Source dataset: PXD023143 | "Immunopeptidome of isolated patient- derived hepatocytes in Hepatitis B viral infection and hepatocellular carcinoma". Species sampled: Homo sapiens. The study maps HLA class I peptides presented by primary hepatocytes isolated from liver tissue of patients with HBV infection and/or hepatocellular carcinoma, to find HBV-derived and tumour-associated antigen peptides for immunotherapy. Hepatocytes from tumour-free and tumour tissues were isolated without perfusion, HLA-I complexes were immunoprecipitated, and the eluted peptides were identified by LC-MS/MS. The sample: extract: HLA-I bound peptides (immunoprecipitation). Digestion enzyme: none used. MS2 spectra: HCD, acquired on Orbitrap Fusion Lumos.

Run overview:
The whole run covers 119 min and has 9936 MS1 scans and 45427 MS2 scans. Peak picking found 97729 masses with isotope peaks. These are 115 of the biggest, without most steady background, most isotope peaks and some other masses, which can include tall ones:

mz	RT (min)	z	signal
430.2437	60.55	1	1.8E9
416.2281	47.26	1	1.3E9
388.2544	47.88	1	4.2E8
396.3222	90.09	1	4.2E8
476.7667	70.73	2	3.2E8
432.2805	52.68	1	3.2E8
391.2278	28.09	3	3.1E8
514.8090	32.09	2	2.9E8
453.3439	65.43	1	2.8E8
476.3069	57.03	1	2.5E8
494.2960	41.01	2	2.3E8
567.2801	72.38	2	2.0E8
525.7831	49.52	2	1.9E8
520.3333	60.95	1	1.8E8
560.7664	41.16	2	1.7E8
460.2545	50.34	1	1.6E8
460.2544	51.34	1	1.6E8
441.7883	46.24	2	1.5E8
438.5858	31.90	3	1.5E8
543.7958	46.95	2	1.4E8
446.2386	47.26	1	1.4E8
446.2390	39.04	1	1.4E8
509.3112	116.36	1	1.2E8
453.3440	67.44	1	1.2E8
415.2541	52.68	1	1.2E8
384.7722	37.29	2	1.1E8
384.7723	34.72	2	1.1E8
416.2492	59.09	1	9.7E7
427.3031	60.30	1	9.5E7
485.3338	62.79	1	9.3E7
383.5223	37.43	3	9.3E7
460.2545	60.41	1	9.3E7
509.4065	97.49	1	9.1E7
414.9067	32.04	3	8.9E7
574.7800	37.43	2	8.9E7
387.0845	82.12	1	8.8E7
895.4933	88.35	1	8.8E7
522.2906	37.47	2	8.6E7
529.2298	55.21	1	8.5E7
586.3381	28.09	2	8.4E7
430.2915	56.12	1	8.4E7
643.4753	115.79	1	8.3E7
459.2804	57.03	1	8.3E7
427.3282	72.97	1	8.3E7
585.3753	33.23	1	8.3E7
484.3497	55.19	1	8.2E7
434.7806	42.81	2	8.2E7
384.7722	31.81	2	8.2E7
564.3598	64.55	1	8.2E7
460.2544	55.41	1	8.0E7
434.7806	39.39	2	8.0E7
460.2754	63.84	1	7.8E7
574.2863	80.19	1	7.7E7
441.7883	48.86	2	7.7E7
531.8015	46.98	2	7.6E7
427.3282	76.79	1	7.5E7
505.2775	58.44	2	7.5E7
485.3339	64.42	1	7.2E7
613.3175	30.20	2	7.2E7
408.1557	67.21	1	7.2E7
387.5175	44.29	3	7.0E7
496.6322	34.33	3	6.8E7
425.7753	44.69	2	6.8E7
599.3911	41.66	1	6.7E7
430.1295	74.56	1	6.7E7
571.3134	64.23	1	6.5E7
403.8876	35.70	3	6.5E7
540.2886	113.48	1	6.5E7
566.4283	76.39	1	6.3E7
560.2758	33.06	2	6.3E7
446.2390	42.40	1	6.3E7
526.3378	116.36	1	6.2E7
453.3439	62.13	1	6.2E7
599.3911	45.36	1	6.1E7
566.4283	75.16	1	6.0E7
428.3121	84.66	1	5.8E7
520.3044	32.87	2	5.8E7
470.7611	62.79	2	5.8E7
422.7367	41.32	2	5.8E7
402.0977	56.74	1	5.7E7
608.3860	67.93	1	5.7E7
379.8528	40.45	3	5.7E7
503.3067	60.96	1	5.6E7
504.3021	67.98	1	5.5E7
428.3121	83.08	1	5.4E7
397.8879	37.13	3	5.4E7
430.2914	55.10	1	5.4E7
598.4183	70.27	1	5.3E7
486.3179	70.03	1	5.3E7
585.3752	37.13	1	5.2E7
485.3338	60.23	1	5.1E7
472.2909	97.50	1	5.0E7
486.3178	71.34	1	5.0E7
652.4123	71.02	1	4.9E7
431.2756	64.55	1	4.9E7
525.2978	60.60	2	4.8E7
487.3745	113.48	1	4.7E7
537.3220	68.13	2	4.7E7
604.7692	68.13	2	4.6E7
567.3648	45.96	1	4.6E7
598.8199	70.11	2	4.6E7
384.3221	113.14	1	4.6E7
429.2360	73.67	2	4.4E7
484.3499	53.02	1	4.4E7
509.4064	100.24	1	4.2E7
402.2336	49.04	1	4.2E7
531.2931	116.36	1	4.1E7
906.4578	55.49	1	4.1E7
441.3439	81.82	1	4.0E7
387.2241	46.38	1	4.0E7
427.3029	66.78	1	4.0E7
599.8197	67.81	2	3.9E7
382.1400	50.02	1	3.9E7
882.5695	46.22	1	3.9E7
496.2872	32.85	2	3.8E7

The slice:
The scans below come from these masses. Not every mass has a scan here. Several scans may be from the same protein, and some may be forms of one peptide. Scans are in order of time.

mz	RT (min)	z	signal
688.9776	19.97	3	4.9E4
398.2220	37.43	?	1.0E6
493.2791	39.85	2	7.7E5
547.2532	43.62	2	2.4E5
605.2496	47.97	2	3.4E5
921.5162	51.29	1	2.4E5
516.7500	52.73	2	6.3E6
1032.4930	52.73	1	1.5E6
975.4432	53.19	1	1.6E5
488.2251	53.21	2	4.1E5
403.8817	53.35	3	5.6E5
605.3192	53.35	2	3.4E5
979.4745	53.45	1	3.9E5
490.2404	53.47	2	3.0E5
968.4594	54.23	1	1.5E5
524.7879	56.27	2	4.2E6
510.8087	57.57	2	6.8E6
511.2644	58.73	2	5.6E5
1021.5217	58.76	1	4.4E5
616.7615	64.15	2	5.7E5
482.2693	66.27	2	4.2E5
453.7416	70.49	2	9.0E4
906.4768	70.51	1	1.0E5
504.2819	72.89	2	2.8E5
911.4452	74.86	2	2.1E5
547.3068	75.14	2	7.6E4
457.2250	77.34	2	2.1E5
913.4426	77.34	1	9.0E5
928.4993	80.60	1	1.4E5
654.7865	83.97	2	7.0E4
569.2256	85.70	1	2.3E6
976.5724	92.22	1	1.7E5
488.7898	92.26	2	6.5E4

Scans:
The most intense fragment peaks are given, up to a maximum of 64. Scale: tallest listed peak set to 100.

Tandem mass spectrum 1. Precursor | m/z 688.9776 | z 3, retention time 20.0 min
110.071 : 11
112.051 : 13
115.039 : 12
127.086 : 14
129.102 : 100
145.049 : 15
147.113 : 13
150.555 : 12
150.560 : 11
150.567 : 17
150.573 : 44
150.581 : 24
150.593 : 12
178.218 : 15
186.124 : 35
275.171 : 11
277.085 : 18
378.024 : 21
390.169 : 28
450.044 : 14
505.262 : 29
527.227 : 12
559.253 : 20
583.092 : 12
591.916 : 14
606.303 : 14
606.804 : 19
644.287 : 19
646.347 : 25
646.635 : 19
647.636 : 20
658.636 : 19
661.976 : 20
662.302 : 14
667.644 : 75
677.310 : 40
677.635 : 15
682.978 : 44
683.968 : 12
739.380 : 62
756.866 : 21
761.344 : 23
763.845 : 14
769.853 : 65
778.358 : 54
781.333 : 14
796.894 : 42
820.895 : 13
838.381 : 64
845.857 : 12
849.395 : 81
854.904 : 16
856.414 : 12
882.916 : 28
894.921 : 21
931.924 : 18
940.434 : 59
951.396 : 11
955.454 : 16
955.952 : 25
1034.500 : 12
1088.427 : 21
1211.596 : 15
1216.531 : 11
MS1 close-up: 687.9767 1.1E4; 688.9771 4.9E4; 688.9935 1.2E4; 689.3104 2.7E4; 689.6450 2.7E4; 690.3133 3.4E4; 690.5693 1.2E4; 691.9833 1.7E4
Annotation: 110.07 = immonium H, 129.10 = y1-H2O, 147.11 = y1, 275.17 = y3, 277.09 = b2, 390.17 = b3, 505.26 = y5, 527.23 = b4, 559.25 = y18^3, 644.29 = b13^2, 667.64 = prec-CH4SO^3, 677.31 = y7, 682.98 = prec-H2O^3, 769.85 = y17^2, 778.36 = y8, 838.38 = y18^2, 849.40 = y9, 894.92 = y19^2, 951.40 = b20-NH3^2, 1034.50 = y11, 1088.43 = b11, 1216.53 = b12
Possible identities:
1. M(+15.99)ELHGEGSSSGKATGDETGAK | 0.99

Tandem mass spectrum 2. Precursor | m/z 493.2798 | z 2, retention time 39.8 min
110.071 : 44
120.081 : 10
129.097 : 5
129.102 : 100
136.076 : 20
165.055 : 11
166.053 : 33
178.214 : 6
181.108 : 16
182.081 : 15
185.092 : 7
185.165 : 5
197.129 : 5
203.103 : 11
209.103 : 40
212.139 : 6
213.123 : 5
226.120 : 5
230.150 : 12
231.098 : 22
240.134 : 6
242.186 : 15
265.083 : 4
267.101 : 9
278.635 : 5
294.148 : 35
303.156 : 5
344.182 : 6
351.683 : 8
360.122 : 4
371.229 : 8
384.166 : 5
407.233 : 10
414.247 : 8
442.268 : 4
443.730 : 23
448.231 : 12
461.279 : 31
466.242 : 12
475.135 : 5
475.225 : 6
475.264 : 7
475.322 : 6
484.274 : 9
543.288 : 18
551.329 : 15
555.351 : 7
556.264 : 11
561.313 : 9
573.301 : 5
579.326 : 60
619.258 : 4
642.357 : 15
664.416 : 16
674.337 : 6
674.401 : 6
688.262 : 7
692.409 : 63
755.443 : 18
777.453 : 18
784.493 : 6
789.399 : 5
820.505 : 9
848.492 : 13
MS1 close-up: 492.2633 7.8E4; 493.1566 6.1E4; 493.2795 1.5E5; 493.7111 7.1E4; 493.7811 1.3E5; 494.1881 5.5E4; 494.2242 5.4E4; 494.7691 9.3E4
Annotation: 110.07 = immonium H, 166.05 = y1, 181.11 = a2, 209.10 = b2, 230.15 = y2-CH4SO, 242.19 = internal LK, 294.15 = y2, 371.23 = internal GSLL, 407.23 = y3, 448.23 = b5-H2O, 461.28 = prec-CH4SO^2, 466.24 = b5, 484.27 = prec-H2O^2, 551.33 = a6, 561.31 = b6-H2O, 579.33 = b6, 664.42 = a7, 674.40 = b7-H2O, 692.41 = b7, 777.45 = y7, 784.49 = y8-CH4SO, 820.51 = b8, 848.49 = y8
Possible identities:
1. HAGSLLLKM(+15.99) | 0.99

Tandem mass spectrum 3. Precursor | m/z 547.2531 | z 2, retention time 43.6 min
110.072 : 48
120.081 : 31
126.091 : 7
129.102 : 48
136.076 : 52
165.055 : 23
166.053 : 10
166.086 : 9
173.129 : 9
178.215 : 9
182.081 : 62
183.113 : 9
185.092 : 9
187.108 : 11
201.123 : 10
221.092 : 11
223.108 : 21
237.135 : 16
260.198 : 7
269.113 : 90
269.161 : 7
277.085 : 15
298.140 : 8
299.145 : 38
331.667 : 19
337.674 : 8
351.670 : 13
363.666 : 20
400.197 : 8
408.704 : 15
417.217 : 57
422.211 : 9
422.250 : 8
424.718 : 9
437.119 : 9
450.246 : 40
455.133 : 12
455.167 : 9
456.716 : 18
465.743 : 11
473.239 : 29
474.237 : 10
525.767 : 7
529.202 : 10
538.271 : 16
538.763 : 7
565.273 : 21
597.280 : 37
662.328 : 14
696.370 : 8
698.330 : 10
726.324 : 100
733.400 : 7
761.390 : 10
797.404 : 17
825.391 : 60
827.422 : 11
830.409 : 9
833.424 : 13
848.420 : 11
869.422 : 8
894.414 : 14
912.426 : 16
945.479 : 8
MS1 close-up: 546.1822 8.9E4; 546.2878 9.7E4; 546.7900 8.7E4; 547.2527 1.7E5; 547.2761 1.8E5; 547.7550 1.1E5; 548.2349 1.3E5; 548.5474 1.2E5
Annotation: 110.07 = immonium H, 136.08 = immonium Y, 182.08 = y1, 187.11 = internal VS, 237.14 = b2, 269.11 = y2, 277.09 = internal M(+15.99)E, 299.15 = b5^2, 363.67 = b6^2, 422.25 = a4, 450.25 = b4, 456.72 = b8^2, 597.28 = b5, 662.33 = b6-CH4SO, 698.33 = a6, 726.32 = b6, 761.39 = b7-CH4SO, 825.39 = b7, 894.41 = b8-H2O, 912.43 = b8
Possible identities:
1. HVNVM(+15.99)EVSY | 0.99

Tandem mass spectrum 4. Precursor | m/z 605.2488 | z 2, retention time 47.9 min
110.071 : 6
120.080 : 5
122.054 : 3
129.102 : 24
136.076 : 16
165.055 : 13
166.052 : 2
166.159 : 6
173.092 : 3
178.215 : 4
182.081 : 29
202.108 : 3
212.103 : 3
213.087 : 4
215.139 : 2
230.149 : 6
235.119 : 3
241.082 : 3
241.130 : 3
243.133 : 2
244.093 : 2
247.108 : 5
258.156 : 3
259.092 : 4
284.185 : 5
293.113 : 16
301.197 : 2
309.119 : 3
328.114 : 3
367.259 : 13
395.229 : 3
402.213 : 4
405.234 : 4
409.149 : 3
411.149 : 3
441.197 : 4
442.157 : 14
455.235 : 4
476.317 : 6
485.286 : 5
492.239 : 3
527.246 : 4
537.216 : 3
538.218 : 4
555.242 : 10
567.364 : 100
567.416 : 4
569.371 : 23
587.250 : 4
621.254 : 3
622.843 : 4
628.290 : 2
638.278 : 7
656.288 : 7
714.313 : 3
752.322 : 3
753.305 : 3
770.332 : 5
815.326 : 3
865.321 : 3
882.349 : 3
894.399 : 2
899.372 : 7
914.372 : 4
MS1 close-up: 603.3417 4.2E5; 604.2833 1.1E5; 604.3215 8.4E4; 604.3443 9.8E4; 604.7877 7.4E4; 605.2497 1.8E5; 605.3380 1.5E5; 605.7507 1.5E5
Annotation: 136.08 = immonium Y, 182.08 = y1, 212.10 = b2, 293.11 = y2-H2O, 309.12 = b3-H2O, 328.11 = internal PDD, 441.20 = internal PDDI, 442.16 = b4, 527.25 = a5, 538.22 = b5-NH3, 555.24 = b5, 628.29 = a6, 638.28 = b6-H2O, 656.29 = b6, 752.32 = b7-H2O, 753.31 = b7-NH3, 770.33 = b7, 882.35 = b8-NH3, 899.37 = b8
Possible identities:
1. NPDDITNEEY | 0.99

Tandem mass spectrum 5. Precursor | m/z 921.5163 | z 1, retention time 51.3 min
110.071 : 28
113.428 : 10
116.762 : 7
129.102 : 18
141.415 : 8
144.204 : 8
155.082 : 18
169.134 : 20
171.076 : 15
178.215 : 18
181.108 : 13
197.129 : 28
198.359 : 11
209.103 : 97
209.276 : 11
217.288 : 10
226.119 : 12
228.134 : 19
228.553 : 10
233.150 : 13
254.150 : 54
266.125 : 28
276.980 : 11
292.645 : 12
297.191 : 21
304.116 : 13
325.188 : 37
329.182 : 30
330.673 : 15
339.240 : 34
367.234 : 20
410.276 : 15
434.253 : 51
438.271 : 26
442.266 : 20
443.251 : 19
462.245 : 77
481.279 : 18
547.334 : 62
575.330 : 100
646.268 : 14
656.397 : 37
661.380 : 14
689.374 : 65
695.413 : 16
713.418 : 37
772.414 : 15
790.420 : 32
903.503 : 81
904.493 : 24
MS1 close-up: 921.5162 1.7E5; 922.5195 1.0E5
Annotation: 110.07 = immonium H, 155.08 = internal GP, 169.13 = internal PV-CO, 181.11 = a2, 197.13 = internal PV, 209.10 = b2, 226.12 = internal AGP, 228.13 = internal IN, 233.15 = y2, 254.15 = internal GPV, 266.13 = b3, 325.19 = internal AGPV, 329.18 = y3-H2O, 367.23 = internal GPVI, 434.25 = a5, 442.27 = y4-H2O, 443.25 = y4-NH3, 462.25 = b5, 547.33 = a6, 575.33 = b6, 656.40 = y6, 661.38 = a7, 689.37 = b7, 695.41 = y7-H2O, 713.42 = y7, 772.41 = b8-H2O, 790.42 = b8, 903.50 = prec-H2O, 904.49 = prec-NH3
Possible identities:
1. HAGPVINTL | 0.95

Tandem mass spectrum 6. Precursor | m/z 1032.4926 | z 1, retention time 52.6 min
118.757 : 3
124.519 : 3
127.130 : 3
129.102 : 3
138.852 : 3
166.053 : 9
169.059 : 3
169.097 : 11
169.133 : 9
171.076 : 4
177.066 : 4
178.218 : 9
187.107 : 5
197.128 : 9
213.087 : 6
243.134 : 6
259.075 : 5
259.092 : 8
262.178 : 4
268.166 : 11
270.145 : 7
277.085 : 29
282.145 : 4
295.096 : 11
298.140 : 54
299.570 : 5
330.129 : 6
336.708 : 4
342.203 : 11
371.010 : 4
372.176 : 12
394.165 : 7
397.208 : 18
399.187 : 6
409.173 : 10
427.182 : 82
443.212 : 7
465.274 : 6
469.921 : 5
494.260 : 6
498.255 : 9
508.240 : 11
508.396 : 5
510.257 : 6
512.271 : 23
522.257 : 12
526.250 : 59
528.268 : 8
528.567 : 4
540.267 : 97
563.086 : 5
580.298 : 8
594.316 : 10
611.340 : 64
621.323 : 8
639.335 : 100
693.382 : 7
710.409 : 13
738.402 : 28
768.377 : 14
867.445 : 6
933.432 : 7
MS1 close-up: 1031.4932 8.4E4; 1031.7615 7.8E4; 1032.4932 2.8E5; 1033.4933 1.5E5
Annotation: 166.05 = y1, 169.13 = a2, 197.13 = b2, 268.17 = b3, 277.09 = y2-H2O, 295.10 = y2, 298.14 = internal PAE, 330.13 = internal AEE, 342.20 = internal ELV, 372.18 = internal EEL, 394.17 = y3, 397.21 = b4, 427.18 = internal PAEE, 443.21 = internal AEEL, 498.26 = a5, 508.24 = b5-H2O, 526.25 = b5, 540.27 = internal PAEEL, 611.34 = a6, 621.32 = b6-H2O, 639.34 = b6, 710.41 = a7, 738.40 = b7, 867.45 = b8, 933.43 = y8
Possible identities:
1. VPAEELVEM(+15.99) | 0.99

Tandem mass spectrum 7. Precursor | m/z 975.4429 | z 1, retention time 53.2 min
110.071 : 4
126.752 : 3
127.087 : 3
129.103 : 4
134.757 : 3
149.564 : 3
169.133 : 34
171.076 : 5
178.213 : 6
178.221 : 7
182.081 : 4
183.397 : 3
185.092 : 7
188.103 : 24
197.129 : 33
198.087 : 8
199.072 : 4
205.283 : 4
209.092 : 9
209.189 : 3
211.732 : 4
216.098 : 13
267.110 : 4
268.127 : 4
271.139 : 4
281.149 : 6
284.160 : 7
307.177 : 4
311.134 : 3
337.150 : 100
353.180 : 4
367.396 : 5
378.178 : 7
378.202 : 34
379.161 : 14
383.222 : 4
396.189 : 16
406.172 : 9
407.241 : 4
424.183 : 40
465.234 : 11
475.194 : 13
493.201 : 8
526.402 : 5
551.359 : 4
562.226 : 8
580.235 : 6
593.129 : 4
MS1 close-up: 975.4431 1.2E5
Annotation: 169.13 = internal PV-CO, 182.08 = y1, 185.09 = internal SP, 188.10 = internal QS-CO, 197.13 = internal PV, 198.09 = internal QS-H2O, 209.09 = b2, 216.10 = internal QS, 281.15 = y2, 284.16 = internal SPV, 337.15 = b3, 378.20 = y3, 396.19 = a4, 406.17 = b4-H2O, 424.18 = b4, 465.23 = y4, 493.20 = b5-H2O, 580.24 = b6-H2O
Possible identities:
1. (-17.03)-QPQSSSPVY | 0.99

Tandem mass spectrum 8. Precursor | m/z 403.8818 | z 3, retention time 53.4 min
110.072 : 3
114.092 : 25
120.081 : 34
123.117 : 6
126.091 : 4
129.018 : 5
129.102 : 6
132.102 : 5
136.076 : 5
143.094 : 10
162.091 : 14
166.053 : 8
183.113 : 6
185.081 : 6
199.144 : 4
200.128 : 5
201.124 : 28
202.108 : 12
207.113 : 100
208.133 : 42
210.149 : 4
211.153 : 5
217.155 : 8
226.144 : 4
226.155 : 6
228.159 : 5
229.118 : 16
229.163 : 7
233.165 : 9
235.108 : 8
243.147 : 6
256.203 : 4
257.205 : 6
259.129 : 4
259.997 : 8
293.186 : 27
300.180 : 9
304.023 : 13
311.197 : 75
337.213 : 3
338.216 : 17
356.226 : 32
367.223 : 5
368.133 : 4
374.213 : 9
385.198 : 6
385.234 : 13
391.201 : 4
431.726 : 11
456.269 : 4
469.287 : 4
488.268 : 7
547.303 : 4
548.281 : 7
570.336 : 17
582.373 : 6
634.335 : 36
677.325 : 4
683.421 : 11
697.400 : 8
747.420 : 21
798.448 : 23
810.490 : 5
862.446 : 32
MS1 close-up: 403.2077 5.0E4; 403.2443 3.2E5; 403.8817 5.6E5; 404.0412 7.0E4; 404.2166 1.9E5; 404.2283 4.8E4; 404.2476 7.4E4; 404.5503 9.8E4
Annotation: 120.08 = immonium F, 166.05 = y1, 207.11 = a2, 235.11 = b2, 374.21 = y6^2, 391.20 = y3, 431.73 = y7^2, 456.27 = y8-CH4SO^2, 469.29 = internal SRPK, 488.27 = y8^2, 547.30 = y4, 570.34 = y5-CH4SO, 634.34 = y5, 683.42 = y6-CH4SO, 747.42 = y6, 798.45 = y7-CH4SO, 862.45 = y7
Possible identities:
1. SFLDISRPKM(+15.99) | 0.99

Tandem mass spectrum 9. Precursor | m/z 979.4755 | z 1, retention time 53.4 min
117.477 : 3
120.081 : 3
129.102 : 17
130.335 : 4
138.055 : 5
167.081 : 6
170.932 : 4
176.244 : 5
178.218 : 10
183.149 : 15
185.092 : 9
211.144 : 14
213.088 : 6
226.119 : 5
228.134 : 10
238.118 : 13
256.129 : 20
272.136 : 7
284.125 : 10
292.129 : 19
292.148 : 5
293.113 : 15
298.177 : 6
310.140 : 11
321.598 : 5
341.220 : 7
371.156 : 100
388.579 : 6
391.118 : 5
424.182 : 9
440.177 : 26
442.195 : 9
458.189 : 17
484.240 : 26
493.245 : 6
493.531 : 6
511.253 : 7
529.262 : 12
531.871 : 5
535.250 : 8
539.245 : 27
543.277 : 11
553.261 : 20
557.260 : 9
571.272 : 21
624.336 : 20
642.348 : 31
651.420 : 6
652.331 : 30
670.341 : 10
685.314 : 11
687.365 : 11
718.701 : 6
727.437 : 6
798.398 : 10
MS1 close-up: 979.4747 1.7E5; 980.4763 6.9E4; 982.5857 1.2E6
Annotation: 183.15 = a2, 211.14 = b2, 238.12 = internal PSA-H2O, 256.13 = internal PSA, 292.13 = y2-H2O, 298.18 = b3, 310.14 = y2, 371.16 = internal PSAD, 458.19 = internal PSADS, 484.24 = b5, 543.28 = a6, 553.26 = b6-H2O, 557.26 = internal PSADSV, 571.27 = b6, 642.35 = a7, 652.33 = b7-H2O, 670.34 = b7, 798.40 = b8
Possible identities:
1. LPSADSVQY | 0.99

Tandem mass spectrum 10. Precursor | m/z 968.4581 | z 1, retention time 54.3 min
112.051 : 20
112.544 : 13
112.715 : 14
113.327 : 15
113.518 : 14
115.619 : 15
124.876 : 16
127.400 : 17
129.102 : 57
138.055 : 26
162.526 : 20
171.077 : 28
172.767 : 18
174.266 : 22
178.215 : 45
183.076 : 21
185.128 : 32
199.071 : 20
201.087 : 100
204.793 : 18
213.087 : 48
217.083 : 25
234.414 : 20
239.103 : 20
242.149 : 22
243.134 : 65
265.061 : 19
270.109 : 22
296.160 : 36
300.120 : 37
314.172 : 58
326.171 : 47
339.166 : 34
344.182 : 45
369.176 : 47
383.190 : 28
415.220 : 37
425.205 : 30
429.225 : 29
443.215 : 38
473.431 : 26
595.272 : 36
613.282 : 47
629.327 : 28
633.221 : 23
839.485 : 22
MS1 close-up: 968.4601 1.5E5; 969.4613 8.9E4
Annotation: 201.09 = b2, 239.10 = y2, 314.17 = b3, 326.17 = internal LET-H2O, 344.18 = internal LET, 415.22 = a4, 425.21 = y4, 443.22 = b4, 613.28 = b6-H2O
Possible identities:
1. EALETSVGY | 0.99

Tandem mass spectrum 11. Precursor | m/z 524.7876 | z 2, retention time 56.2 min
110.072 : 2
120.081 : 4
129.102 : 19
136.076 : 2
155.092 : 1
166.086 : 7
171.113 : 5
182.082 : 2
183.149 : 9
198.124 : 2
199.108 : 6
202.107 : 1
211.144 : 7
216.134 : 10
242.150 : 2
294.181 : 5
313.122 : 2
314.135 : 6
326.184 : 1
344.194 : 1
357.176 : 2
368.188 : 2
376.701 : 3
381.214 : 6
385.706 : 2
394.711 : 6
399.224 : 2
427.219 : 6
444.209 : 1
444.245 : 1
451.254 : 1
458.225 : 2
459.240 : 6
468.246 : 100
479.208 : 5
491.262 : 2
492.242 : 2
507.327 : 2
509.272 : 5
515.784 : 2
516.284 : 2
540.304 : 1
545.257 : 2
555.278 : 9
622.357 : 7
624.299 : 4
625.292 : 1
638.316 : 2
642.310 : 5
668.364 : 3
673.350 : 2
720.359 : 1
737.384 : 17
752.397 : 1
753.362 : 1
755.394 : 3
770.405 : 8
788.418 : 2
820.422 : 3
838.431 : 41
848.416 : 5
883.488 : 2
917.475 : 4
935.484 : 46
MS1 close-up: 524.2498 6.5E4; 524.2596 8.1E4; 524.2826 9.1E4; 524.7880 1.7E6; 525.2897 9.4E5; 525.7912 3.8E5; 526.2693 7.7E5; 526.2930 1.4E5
Annotation: 120.08 = immonium F, 166.09 = y1, 171.11 = internal PT-CO, 183.15 = a2, 198.12 = internal SK-H2O, 199.11 = internal PT, 211.14 = b2, 216.13 = internal SK, 242.15 = internal LQ, 294.18 = y2, 314.14 = internal PTD, 326.18 = internal QSK-H2O, 344.19 = internal QSK, 357.18 = internal DLQ, 381.21 = y3, 399.22 = a4, 427.22 = b4, 444.21 = internal DLQS, 458.23 = internal TDLQ, 459.24 = y8-H2O^2, 468.25 = y8^2, 491.26 = y4-H2O, 492.24 = y4-NH3, 509.27 = y4, 515.78 = prec-H2O^2, 516.28 = prec-H2O^2+i, 540.30 = b5, 555.28 = internal PTDLQ, 622.36 = y5, 642.31 = internal PTDLQS, 668.36 = b6, 720.36 = y6-NH3, 737.38 = y6, 755.39 = b7, 820.42 = y7-H2O, 838.43 = y7, 883.49 = b8, 917.48 = y8-H2O, 935.48 = y8
Possible identities:
1. IPTDLQSKF | 0.99

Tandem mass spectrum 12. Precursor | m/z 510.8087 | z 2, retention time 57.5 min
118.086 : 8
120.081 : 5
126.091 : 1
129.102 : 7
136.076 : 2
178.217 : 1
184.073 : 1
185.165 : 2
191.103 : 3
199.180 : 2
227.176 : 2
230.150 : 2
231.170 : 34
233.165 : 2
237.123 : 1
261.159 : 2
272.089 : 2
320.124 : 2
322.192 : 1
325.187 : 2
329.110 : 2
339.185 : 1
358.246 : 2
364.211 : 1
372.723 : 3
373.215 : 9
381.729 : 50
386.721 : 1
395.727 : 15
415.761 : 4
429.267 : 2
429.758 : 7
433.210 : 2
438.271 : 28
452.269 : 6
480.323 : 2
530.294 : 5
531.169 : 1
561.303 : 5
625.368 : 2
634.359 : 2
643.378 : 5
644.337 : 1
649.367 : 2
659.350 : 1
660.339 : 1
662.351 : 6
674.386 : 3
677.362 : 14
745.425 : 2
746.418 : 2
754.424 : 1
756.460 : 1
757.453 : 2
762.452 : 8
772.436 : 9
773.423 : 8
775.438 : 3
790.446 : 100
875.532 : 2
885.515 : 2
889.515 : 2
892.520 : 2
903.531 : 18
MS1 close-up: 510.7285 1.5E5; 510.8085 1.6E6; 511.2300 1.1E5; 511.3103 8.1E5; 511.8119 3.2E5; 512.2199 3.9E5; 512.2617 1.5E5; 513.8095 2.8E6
Annotation: 118.09 = y1, 120.08 = immonium F, 199.18 = internal IL-CO, 227.18 = internal IL, 230.15 = b2, 231.17 = y2, 233.17 = internal FI-CO, 261.16 = internal FI, 320.12 = internal GDF, 339.19 = b6^2, 358.25 = b3, 386.72 = b7-H2O^2, 395.73 = b7^2, 433.21 = internal GDFI, 452.27 = b8^2, 530.29 = b5, 649.37 = a6, 659.35 = b6-H2O, 660.34 = b6-NH3, 677.36 = b6, 762.45 = a7, 772.44 = b7-H2O, 773.42 = b7-NH3, 790.45 = b7, 875.53 = a8, 885.52 = b8-H2O, 892.52 = y8, 903.53 = b8
Possible identities:
1. KTKGDFILV | 0.99

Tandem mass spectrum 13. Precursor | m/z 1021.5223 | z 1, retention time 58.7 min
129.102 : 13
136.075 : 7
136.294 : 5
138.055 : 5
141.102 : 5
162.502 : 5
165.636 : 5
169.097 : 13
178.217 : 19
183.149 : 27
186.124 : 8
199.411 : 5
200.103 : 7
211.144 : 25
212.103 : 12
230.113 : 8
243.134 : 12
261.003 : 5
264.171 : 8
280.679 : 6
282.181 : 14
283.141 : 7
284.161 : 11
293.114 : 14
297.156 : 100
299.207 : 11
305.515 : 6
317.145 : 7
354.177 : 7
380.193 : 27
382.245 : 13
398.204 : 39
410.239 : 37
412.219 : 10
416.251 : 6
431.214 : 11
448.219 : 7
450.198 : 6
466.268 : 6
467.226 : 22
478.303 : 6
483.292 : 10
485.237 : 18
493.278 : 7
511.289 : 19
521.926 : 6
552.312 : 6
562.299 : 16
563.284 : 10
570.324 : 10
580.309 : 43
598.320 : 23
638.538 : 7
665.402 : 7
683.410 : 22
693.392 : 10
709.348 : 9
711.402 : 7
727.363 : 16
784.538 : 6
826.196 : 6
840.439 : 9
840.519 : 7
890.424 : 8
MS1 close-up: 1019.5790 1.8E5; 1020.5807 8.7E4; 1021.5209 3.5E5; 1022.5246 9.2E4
Annotation: 136.08 = immonium Y, 183.15 = a2, 211.14 = b2, 282.18 = b3, 293.11 = y2-H2O, 297.16 = internal PAQ, 317.15 = internal QTS, 382.25 = a4, 398.20 = internal PAQT, 410.24 = b4, 431.21 = internal TSLE, 483.29 = a5, 485.24 = internal PAQTS, 493.28 = b5-H2O, 511.29 = b5, 570.32 = a6, 580.31 = b6-H2O, 598.32 = b6, 683.41 = a7, 693.39 = b7-H2O, 711.40 = b7, 840.44 = b8, 890.42 = y8-H2O
Possible identities:
1. LPAQTSLEY | 0.99

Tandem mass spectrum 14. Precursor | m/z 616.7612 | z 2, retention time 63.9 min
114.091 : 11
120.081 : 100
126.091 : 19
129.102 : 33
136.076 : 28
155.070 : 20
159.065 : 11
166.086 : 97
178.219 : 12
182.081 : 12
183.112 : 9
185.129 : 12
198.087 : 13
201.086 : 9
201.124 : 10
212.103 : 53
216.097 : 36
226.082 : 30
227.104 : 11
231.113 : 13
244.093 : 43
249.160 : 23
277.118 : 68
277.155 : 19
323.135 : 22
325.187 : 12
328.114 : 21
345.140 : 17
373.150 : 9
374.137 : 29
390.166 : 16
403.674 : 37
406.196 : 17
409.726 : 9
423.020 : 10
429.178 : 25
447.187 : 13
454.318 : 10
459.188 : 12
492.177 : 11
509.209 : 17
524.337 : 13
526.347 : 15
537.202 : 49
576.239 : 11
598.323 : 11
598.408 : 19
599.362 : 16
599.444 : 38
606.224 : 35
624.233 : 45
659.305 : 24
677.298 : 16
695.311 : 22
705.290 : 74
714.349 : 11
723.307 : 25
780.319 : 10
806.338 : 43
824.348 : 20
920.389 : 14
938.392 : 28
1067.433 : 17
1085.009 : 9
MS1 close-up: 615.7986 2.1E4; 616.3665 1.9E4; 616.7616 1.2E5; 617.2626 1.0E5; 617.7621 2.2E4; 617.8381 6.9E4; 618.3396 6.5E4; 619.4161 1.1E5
Annotation: 120.08 = immonium F, 136.08 = immonium Y, 166.09 = y1, 183.11 = internal VT-H2O, 198.09 = internal TN-H2O, 201.12 = internal VT, 216.10 = internal TN, 226.08 = internal NE-H2O, 227.10 = internal PE, 244.09 = internal NE, 277.12 = y2-H2O, 345.14 = internal TNE, 374.14 = b3, 390.17 = internal PEY, 509.21 = a4, 537.20 = b4, 606.22 = b5-H2O, 624.23 = b5, 659.31 = b6-CH4SO, 695.31 = a6, 705.29 = b6-H2O, 723.31 = b6, 806.34 = b7-H2O, 824.35 = b7, 920.39 = b8-H2O, 938.39 = b8, 1067.43 = b9
Possible identities:
1. M(+15.99)PEYSVTNEF | 0.95

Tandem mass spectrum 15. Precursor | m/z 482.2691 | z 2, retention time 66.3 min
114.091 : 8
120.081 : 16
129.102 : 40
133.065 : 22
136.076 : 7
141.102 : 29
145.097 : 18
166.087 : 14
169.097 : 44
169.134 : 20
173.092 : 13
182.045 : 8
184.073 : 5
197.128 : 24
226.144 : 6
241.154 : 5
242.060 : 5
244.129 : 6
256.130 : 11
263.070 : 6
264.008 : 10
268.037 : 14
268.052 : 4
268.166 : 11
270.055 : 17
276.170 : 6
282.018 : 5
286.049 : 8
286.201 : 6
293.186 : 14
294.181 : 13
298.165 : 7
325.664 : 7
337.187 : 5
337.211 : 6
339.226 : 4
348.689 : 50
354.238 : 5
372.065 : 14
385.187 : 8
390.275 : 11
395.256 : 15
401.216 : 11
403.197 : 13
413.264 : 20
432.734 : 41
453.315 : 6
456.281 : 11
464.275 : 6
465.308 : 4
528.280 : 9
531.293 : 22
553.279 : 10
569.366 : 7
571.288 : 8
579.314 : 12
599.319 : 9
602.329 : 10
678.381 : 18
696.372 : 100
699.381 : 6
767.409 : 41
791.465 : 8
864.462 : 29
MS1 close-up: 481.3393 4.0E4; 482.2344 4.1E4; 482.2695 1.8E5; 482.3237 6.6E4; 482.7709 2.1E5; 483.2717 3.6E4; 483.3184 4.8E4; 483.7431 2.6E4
Annotation: 120.08 = immonium F, 141.10 = internal PA-CO, 166.09 = y1, 169.10 = internal PA, 169.13 = a2, 197.13 = b2, 256.13 = y4-NH3^2, 268.17 = b3, 276.17 = y2-H2O, 294.18 = y2, 337.19 = internal PAPA, 348.69 = y6^2, 403.20 = internal PASF, 432.73 = y8^2, 528.28 = y4, 531.29 = internal PASFK, 571.29 = internal PAPASF, 599.32 = y5, 696.37 = y6, 767.41 = y7, 864.46 = y8
Possible identities:
1. VPAPASFKF | 0.99

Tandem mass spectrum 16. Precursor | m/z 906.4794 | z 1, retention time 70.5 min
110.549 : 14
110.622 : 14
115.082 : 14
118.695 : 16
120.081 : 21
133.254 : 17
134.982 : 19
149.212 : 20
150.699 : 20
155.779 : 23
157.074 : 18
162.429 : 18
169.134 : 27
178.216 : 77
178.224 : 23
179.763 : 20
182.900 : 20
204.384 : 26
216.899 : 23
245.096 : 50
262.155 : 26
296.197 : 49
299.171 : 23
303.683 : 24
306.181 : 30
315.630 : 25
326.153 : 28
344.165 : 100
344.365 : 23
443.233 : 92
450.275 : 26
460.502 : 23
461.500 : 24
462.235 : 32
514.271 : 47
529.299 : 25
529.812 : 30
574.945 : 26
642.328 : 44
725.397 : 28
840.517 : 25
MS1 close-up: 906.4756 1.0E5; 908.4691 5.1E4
Annotation: 120.08 = immonium F, 245.10 = b2, 296.20 = internal PVV, 299.17 = internal VAGA, 344.17 = b3, 443.23 = b4, 450.28 = b5-CH4SO, 514.27 = b5, 642.33 = b7
Possible identities:
1. M(+15.99)PVVAGAVF | 0.99

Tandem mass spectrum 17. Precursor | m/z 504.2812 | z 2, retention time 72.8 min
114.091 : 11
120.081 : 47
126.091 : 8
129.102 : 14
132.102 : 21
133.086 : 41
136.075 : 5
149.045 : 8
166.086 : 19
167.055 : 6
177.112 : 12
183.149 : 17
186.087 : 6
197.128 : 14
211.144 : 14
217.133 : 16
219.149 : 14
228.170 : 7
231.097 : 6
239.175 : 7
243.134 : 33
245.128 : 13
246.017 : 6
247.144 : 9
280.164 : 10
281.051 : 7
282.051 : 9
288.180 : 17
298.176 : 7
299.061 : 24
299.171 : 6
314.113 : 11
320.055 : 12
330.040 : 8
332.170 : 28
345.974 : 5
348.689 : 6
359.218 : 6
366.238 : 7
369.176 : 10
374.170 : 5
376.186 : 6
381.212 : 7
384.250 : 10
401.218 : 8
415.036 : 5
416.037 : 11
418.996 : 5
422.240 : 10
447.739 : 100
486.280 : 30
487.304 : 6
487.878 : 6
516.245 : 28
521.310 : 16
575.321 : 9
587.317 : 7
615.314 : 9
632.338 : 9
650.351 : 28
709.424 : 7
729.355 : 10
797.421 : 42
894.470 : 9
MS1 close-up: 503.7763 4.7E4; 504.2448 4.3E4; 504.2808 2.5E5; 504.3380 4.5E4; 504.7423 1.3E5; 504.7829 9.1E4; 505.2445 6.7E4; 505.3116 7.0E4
Annotation: 120.08 = immonium F, 166.09 = y1, 183.15 = a2, 211.14 = b2, 374.17 = internal PFE, 376.19 = internal FEV, 422.24 = y4, 447.74 = y8^2, 521.31 = y5, 632.34 = y6-H2O, 650.35 = y6, 797.42 = y7, 894.47 = y8
Possible identities:
1. LPFEVKAGF | 0.98

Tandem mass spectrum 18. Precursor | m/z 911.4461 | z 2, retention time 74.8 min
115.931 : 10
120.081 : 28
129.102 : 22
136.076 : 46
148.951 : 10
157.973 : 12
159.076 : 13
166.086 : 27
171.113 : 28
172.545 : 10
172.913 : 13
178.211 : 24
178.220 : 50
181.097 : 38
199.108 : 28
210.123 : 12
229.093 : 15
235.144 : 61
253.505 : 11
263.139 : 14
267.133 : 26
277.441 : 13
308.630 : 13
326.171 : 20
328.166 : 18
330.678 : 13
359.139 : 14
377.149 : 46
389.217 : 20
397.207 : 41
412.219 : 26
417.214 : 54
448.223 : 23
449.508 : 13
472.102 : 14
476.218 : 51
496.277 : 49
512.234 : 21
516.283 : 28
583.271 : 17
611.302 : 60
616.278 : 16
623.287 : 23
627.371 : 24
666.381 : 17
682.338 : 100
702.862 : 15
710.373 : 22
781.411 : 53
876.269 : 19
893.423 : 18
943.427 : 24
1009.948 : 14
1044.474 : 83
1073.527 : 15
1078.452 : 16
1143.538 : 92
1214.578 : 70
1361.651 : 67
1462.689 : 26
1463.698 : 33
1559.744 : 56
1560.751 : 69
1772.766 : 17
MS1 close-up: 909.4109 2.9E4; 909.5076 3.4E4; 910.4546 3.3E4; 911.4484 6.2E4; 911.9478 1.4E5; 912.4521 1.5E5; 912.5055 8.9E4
Annotation: 120.08 = immonium F, 136.08 = immonium Y, 166.09 = y1, 235.14 = a2, 263.14 = b2, 267.13 = y2, 417.21 = internal PTFA, 516.28 = internal PTFAV, 943.43 = y9, 1044.47 = y10, 1143.54 = y11, 1214.58 = y12, 1361.65 = y13, 1462.69 = y14, 1463.70 = y14+i, 1559.74 = y15, 1560.75 = y15+i
Possible identities:
1. VYPTFAVTARGDGYGTF | 0.99

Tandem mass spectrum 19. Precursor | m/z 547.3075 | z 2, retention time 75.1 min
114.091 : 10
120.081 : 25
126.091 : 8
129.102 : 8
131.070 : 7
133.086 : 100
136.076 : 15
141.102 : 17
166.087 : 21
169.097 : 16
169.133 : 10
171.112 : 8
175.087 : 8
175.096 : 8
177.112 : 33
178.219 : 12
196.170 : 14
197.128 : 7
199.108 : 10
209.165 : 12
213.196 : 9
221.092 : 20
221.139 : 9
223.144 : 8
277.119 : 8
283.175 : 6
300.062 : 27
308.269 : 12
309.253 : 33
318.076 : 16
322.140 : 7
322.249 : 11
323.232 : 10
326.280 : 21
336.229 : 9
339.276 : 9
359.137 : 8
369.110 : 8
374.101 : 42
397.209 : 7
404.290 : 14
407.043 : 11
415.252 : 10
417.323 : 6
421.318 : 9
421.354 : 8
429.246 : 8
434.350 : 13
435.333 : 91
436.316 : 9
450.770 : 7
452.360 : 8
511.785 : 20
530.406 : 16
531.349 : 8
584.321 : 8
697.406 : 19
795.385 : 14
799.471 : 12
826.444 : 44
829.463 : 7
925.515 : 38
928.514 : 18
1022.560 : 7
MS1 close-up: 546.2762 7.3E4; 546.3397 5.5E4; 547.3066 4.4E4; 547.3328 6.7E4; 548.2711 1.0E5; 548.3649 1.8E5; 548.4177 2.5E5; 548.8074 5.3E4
Annotation: 120.08 = immonium F, 136.08 = immonium Y, 141.10 = a2, 166.09 = y1, 169.10 = b2, 397.21 = b4, 511.79 = y8^2, 584.32 = y4, 697.41 = y5, 826.44 = y6, 829.46 = b7, 925.52 = y7, 928.51 = b8, 1022.56 = y8
Possible identities:
1. APVELRYVF | 0.99

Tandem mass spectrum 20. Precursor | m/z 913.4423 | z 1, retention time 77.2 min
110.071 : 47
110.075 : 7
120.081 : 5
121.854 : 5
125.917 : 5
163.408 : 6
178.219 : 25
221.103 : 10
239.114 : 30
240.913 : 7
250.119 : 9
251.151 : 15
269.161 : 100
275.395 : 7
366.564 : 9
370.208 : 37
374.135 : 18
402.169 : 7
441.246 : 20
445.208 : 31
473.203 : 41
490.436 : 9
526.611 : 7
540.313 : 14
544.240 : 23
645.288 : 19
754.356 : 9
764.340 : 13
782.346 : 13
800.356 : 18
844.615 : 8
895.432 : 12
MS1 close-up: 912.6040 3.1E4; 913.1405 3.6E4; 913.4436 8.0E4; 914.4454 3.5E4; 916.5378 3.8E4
Annotation: 110.07 = immonium H, 120.08 = immonium F, 221.10 = internal TH-H2O, 239.11 = internal TH, 251.15 = y2-H2O, 269.16 = y2, 370.21 = y3, 374.14 = b3, 441.25 = y4, 445.21 = a4, 473.20 = b4, 540.31 = y5, 544.24 = b5, 645.29 = b6, 754.36 = a7, 764.34 = b7-H2O, 782.35 = b7, 895.43 = prec-H2O
Possible identities:
1. (-17.03)-QFDVATHL | 0.99

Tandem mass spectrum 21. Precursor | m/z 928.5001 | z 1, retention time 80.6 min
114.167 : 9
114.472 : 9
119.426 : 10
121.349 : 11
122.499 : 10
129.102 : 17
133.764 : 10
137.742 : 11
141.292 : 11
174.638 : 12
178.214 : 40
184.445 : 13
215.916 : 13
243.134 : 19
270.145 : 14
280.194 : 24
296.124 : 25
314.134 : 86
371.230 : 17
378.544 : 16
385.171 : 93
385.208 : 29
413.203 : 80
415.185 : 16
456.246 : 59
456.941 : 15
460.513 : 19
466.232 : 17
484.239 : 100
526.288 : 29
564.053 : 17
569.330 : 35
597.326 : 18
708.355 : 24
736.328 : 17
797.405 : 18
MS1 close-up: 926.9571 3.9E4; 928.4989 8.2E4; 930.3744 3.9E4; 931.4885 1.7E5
Annotation: 270.15 = b3, 296.12 = internal PTD-H2O, 314.13 = internal PTD, 385.17 = b4, 413.20 = internal PTDV, 456.25 = a5, 466.23 = b5-H2O, 484.24 = b5, 526.29 = internal PTDVL, 569.33 = a6, 597.33 = b6, 708.36 = b7-H2O, 797.41 = b8
Possible identities:
1. APTDVLEAL | 0.98

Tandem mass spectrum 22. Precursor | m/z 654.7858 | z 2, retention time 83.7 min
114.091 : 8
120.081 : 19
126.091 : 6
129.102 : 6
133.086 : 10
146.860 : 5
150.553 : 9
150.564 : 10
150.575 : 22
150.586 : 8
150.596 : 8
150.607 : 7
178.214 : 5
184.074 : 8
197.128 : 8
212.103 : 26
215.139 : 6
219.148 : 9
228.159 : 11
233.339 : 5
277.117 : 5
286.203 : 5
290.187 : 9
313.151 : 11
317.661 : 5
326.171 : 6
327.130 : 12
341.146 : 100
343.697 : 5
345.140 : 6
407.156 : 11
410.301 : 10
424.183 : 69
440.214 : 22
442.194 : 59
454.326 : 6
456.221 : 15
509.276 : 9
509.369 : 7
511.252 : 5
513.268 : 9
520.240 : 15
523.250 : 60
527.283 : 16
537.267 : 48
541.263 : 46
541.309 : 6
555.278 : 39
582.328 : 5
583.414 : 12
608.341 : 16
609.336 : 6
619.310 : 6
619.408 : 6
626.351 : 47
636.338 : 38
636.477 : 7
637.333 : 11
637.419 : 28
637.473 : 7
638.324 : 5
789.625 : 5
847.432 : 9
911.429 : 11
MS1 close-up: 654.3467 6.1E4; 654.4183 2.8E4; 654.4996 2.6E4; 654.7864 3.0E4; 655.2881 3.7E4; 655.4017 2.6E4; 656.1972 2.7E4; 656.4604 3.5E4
Annotation: none
Possible identities: unknown

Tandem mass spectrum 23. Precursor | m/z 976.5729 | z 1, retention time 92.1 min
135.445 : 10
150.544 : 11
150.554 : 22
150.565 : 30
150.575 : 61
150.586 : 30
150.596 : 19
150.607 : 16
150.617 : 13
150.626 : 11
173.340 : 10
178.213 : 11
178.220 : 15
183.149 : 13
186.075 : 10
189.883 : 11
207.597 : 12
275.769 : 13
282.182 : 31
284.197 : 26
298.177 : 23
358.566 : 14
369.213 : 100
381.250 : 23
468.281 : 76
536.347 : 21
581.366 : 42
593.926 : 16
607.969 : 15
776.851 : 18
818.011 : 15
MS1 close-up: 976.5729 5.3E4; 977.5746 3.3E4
Annotation: 282.18 = internal PIA, 284.20 = internal IAV, 298.18 = b3, 369.21 = b4, 381.25 = internal PIAV, 468.28 = b5, 581.37 = b6
Possible identities:
1. SPIAVLLTY | 0.90

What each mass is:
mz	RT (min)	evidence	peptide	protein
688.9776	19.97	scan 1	M(+15.99)ELHGEGSSSGKATGDETGAK	RPS3A
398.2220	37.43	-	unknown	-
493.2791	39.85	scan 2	HAGSLLLKM(+15.99)	RANBP2 (or a close relative)
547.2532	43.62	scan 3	HVNVM(+15.99)EVSY	PREX2
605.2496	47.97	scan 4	NPDDITNEEY	HSP90AA1 (or a close relative)
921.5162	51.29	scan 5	HAGPVINTL	CREBBP
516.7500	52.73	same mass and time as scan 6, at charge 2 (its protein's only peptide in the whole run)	VPAEELVEM(+15.99)	AKAP12 (rests on one peptide)
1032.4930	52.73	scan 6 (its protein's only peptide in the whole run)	VPAEELVEM(+15.99)	AKAP12 (rests on one peptide)
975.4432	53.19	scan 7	(-17.03)-QPQSSSPVY	PXN
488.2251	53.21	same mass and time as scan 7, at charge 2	(-17.03)-QPQSSSPVY	PXN
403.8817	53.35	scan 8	SFLDISRPKM(+15.99)	DDB1
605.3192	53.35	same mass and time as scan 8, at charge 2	SFLDISRPKM(+15.99)	DDB1
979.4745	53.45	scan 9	LPSADSVQY	NUP205
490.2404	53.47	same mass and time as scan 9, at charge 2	LPSADSVQY	NUP205
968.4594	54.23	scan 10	EALETSVGY	DOCK10
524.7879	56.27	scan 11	IPTDLQSKF	PREX2
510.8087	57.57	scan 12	KTKGDFILV	DDB1
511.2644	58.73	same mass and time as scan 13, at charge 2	LPAQTSLEY	NHLRC2
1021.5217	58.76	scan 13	LPAQTSLEY	NHLRC2
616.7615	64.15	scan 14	M(+15.99)PEYSVTNEF	DOCK10
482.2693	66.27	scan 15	VPAPASFKF	RANBP2
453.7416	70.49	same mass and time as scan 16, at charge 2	M(+15.99)PVVAGAVF	NUP205
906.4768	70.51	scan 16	M(+15.99)PVVAGAVF	NUP205
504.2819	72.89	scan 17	LPFEVKAGF	VPS13D
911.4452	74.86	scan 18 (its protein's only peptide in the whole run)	VYPTFAVTARGDGYGTF	A1CF (rests on one peptide)
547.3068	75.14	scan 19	APVELRYVF	NHLRC2
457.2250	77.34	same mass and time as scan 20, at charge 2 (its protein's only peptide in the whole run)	(-17.03)-QFDVATHL	UTP11 (rests on one peptide)
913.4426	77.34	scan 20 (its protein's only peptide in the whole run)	(-17.03)-QFDVATHL	UTP11 (rests on one peptide)
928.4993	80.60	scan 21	APTDVLEAL	MDN1
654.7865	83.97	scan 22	unknown	-
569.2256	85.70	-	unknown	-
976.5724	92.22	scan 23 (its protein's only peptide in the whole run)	SPIAVLLTY	ZMYND15 (rests on one peptide)
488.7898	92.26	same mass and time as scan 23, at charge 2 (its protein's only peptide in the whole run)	SPIAVLLTY	ZMYND15 (rests on one peptide)

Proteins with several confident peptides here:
- Scans 2 and 15: 2 peptides of E3 SUMO-protein ligase RanBP2 (RANBP2, P49792). These scans cover residues 292-300 and 1578-1586 of its 3224 residues. 1 of the peptides could also come from a close relative.
- Scans 3 and 11: 2 peptides of Phosphatidylinositol 3,4,5-trisphosphate-dependent Rac exchanger 2 protein (PREX2, Q70Z35). These scans cover residues 877-885 and 939-947 of its 1606 residues.
- Scans 8 and 12: 2 peptides of DNA damage-binding protein 1 (DDB1, Q16531). These scans cover residues 915-923 and 1096-1105 of its 1140 residues.
- Scans 9 and 16: 2 peptides of Nuclear pore complex protein Nup205 (NUP205, Q92621). These scans cover residues 573-581 and 1332-1340 of its 2012 residues.
- Scans 10 and 14: 2 peptides of Dedicator of cytokinesis protein 10 (DOCK10, Q96BY6). These scans cover residues 781-789 and 1138-1147 of its 2186 residues.
- Scans 13 and 19: 2 peptides of NHL repeat-containing protein 2 (NHLRC2, Q8NBF2). These scans cover residues 15-23 and 718-726 of its 726 residues.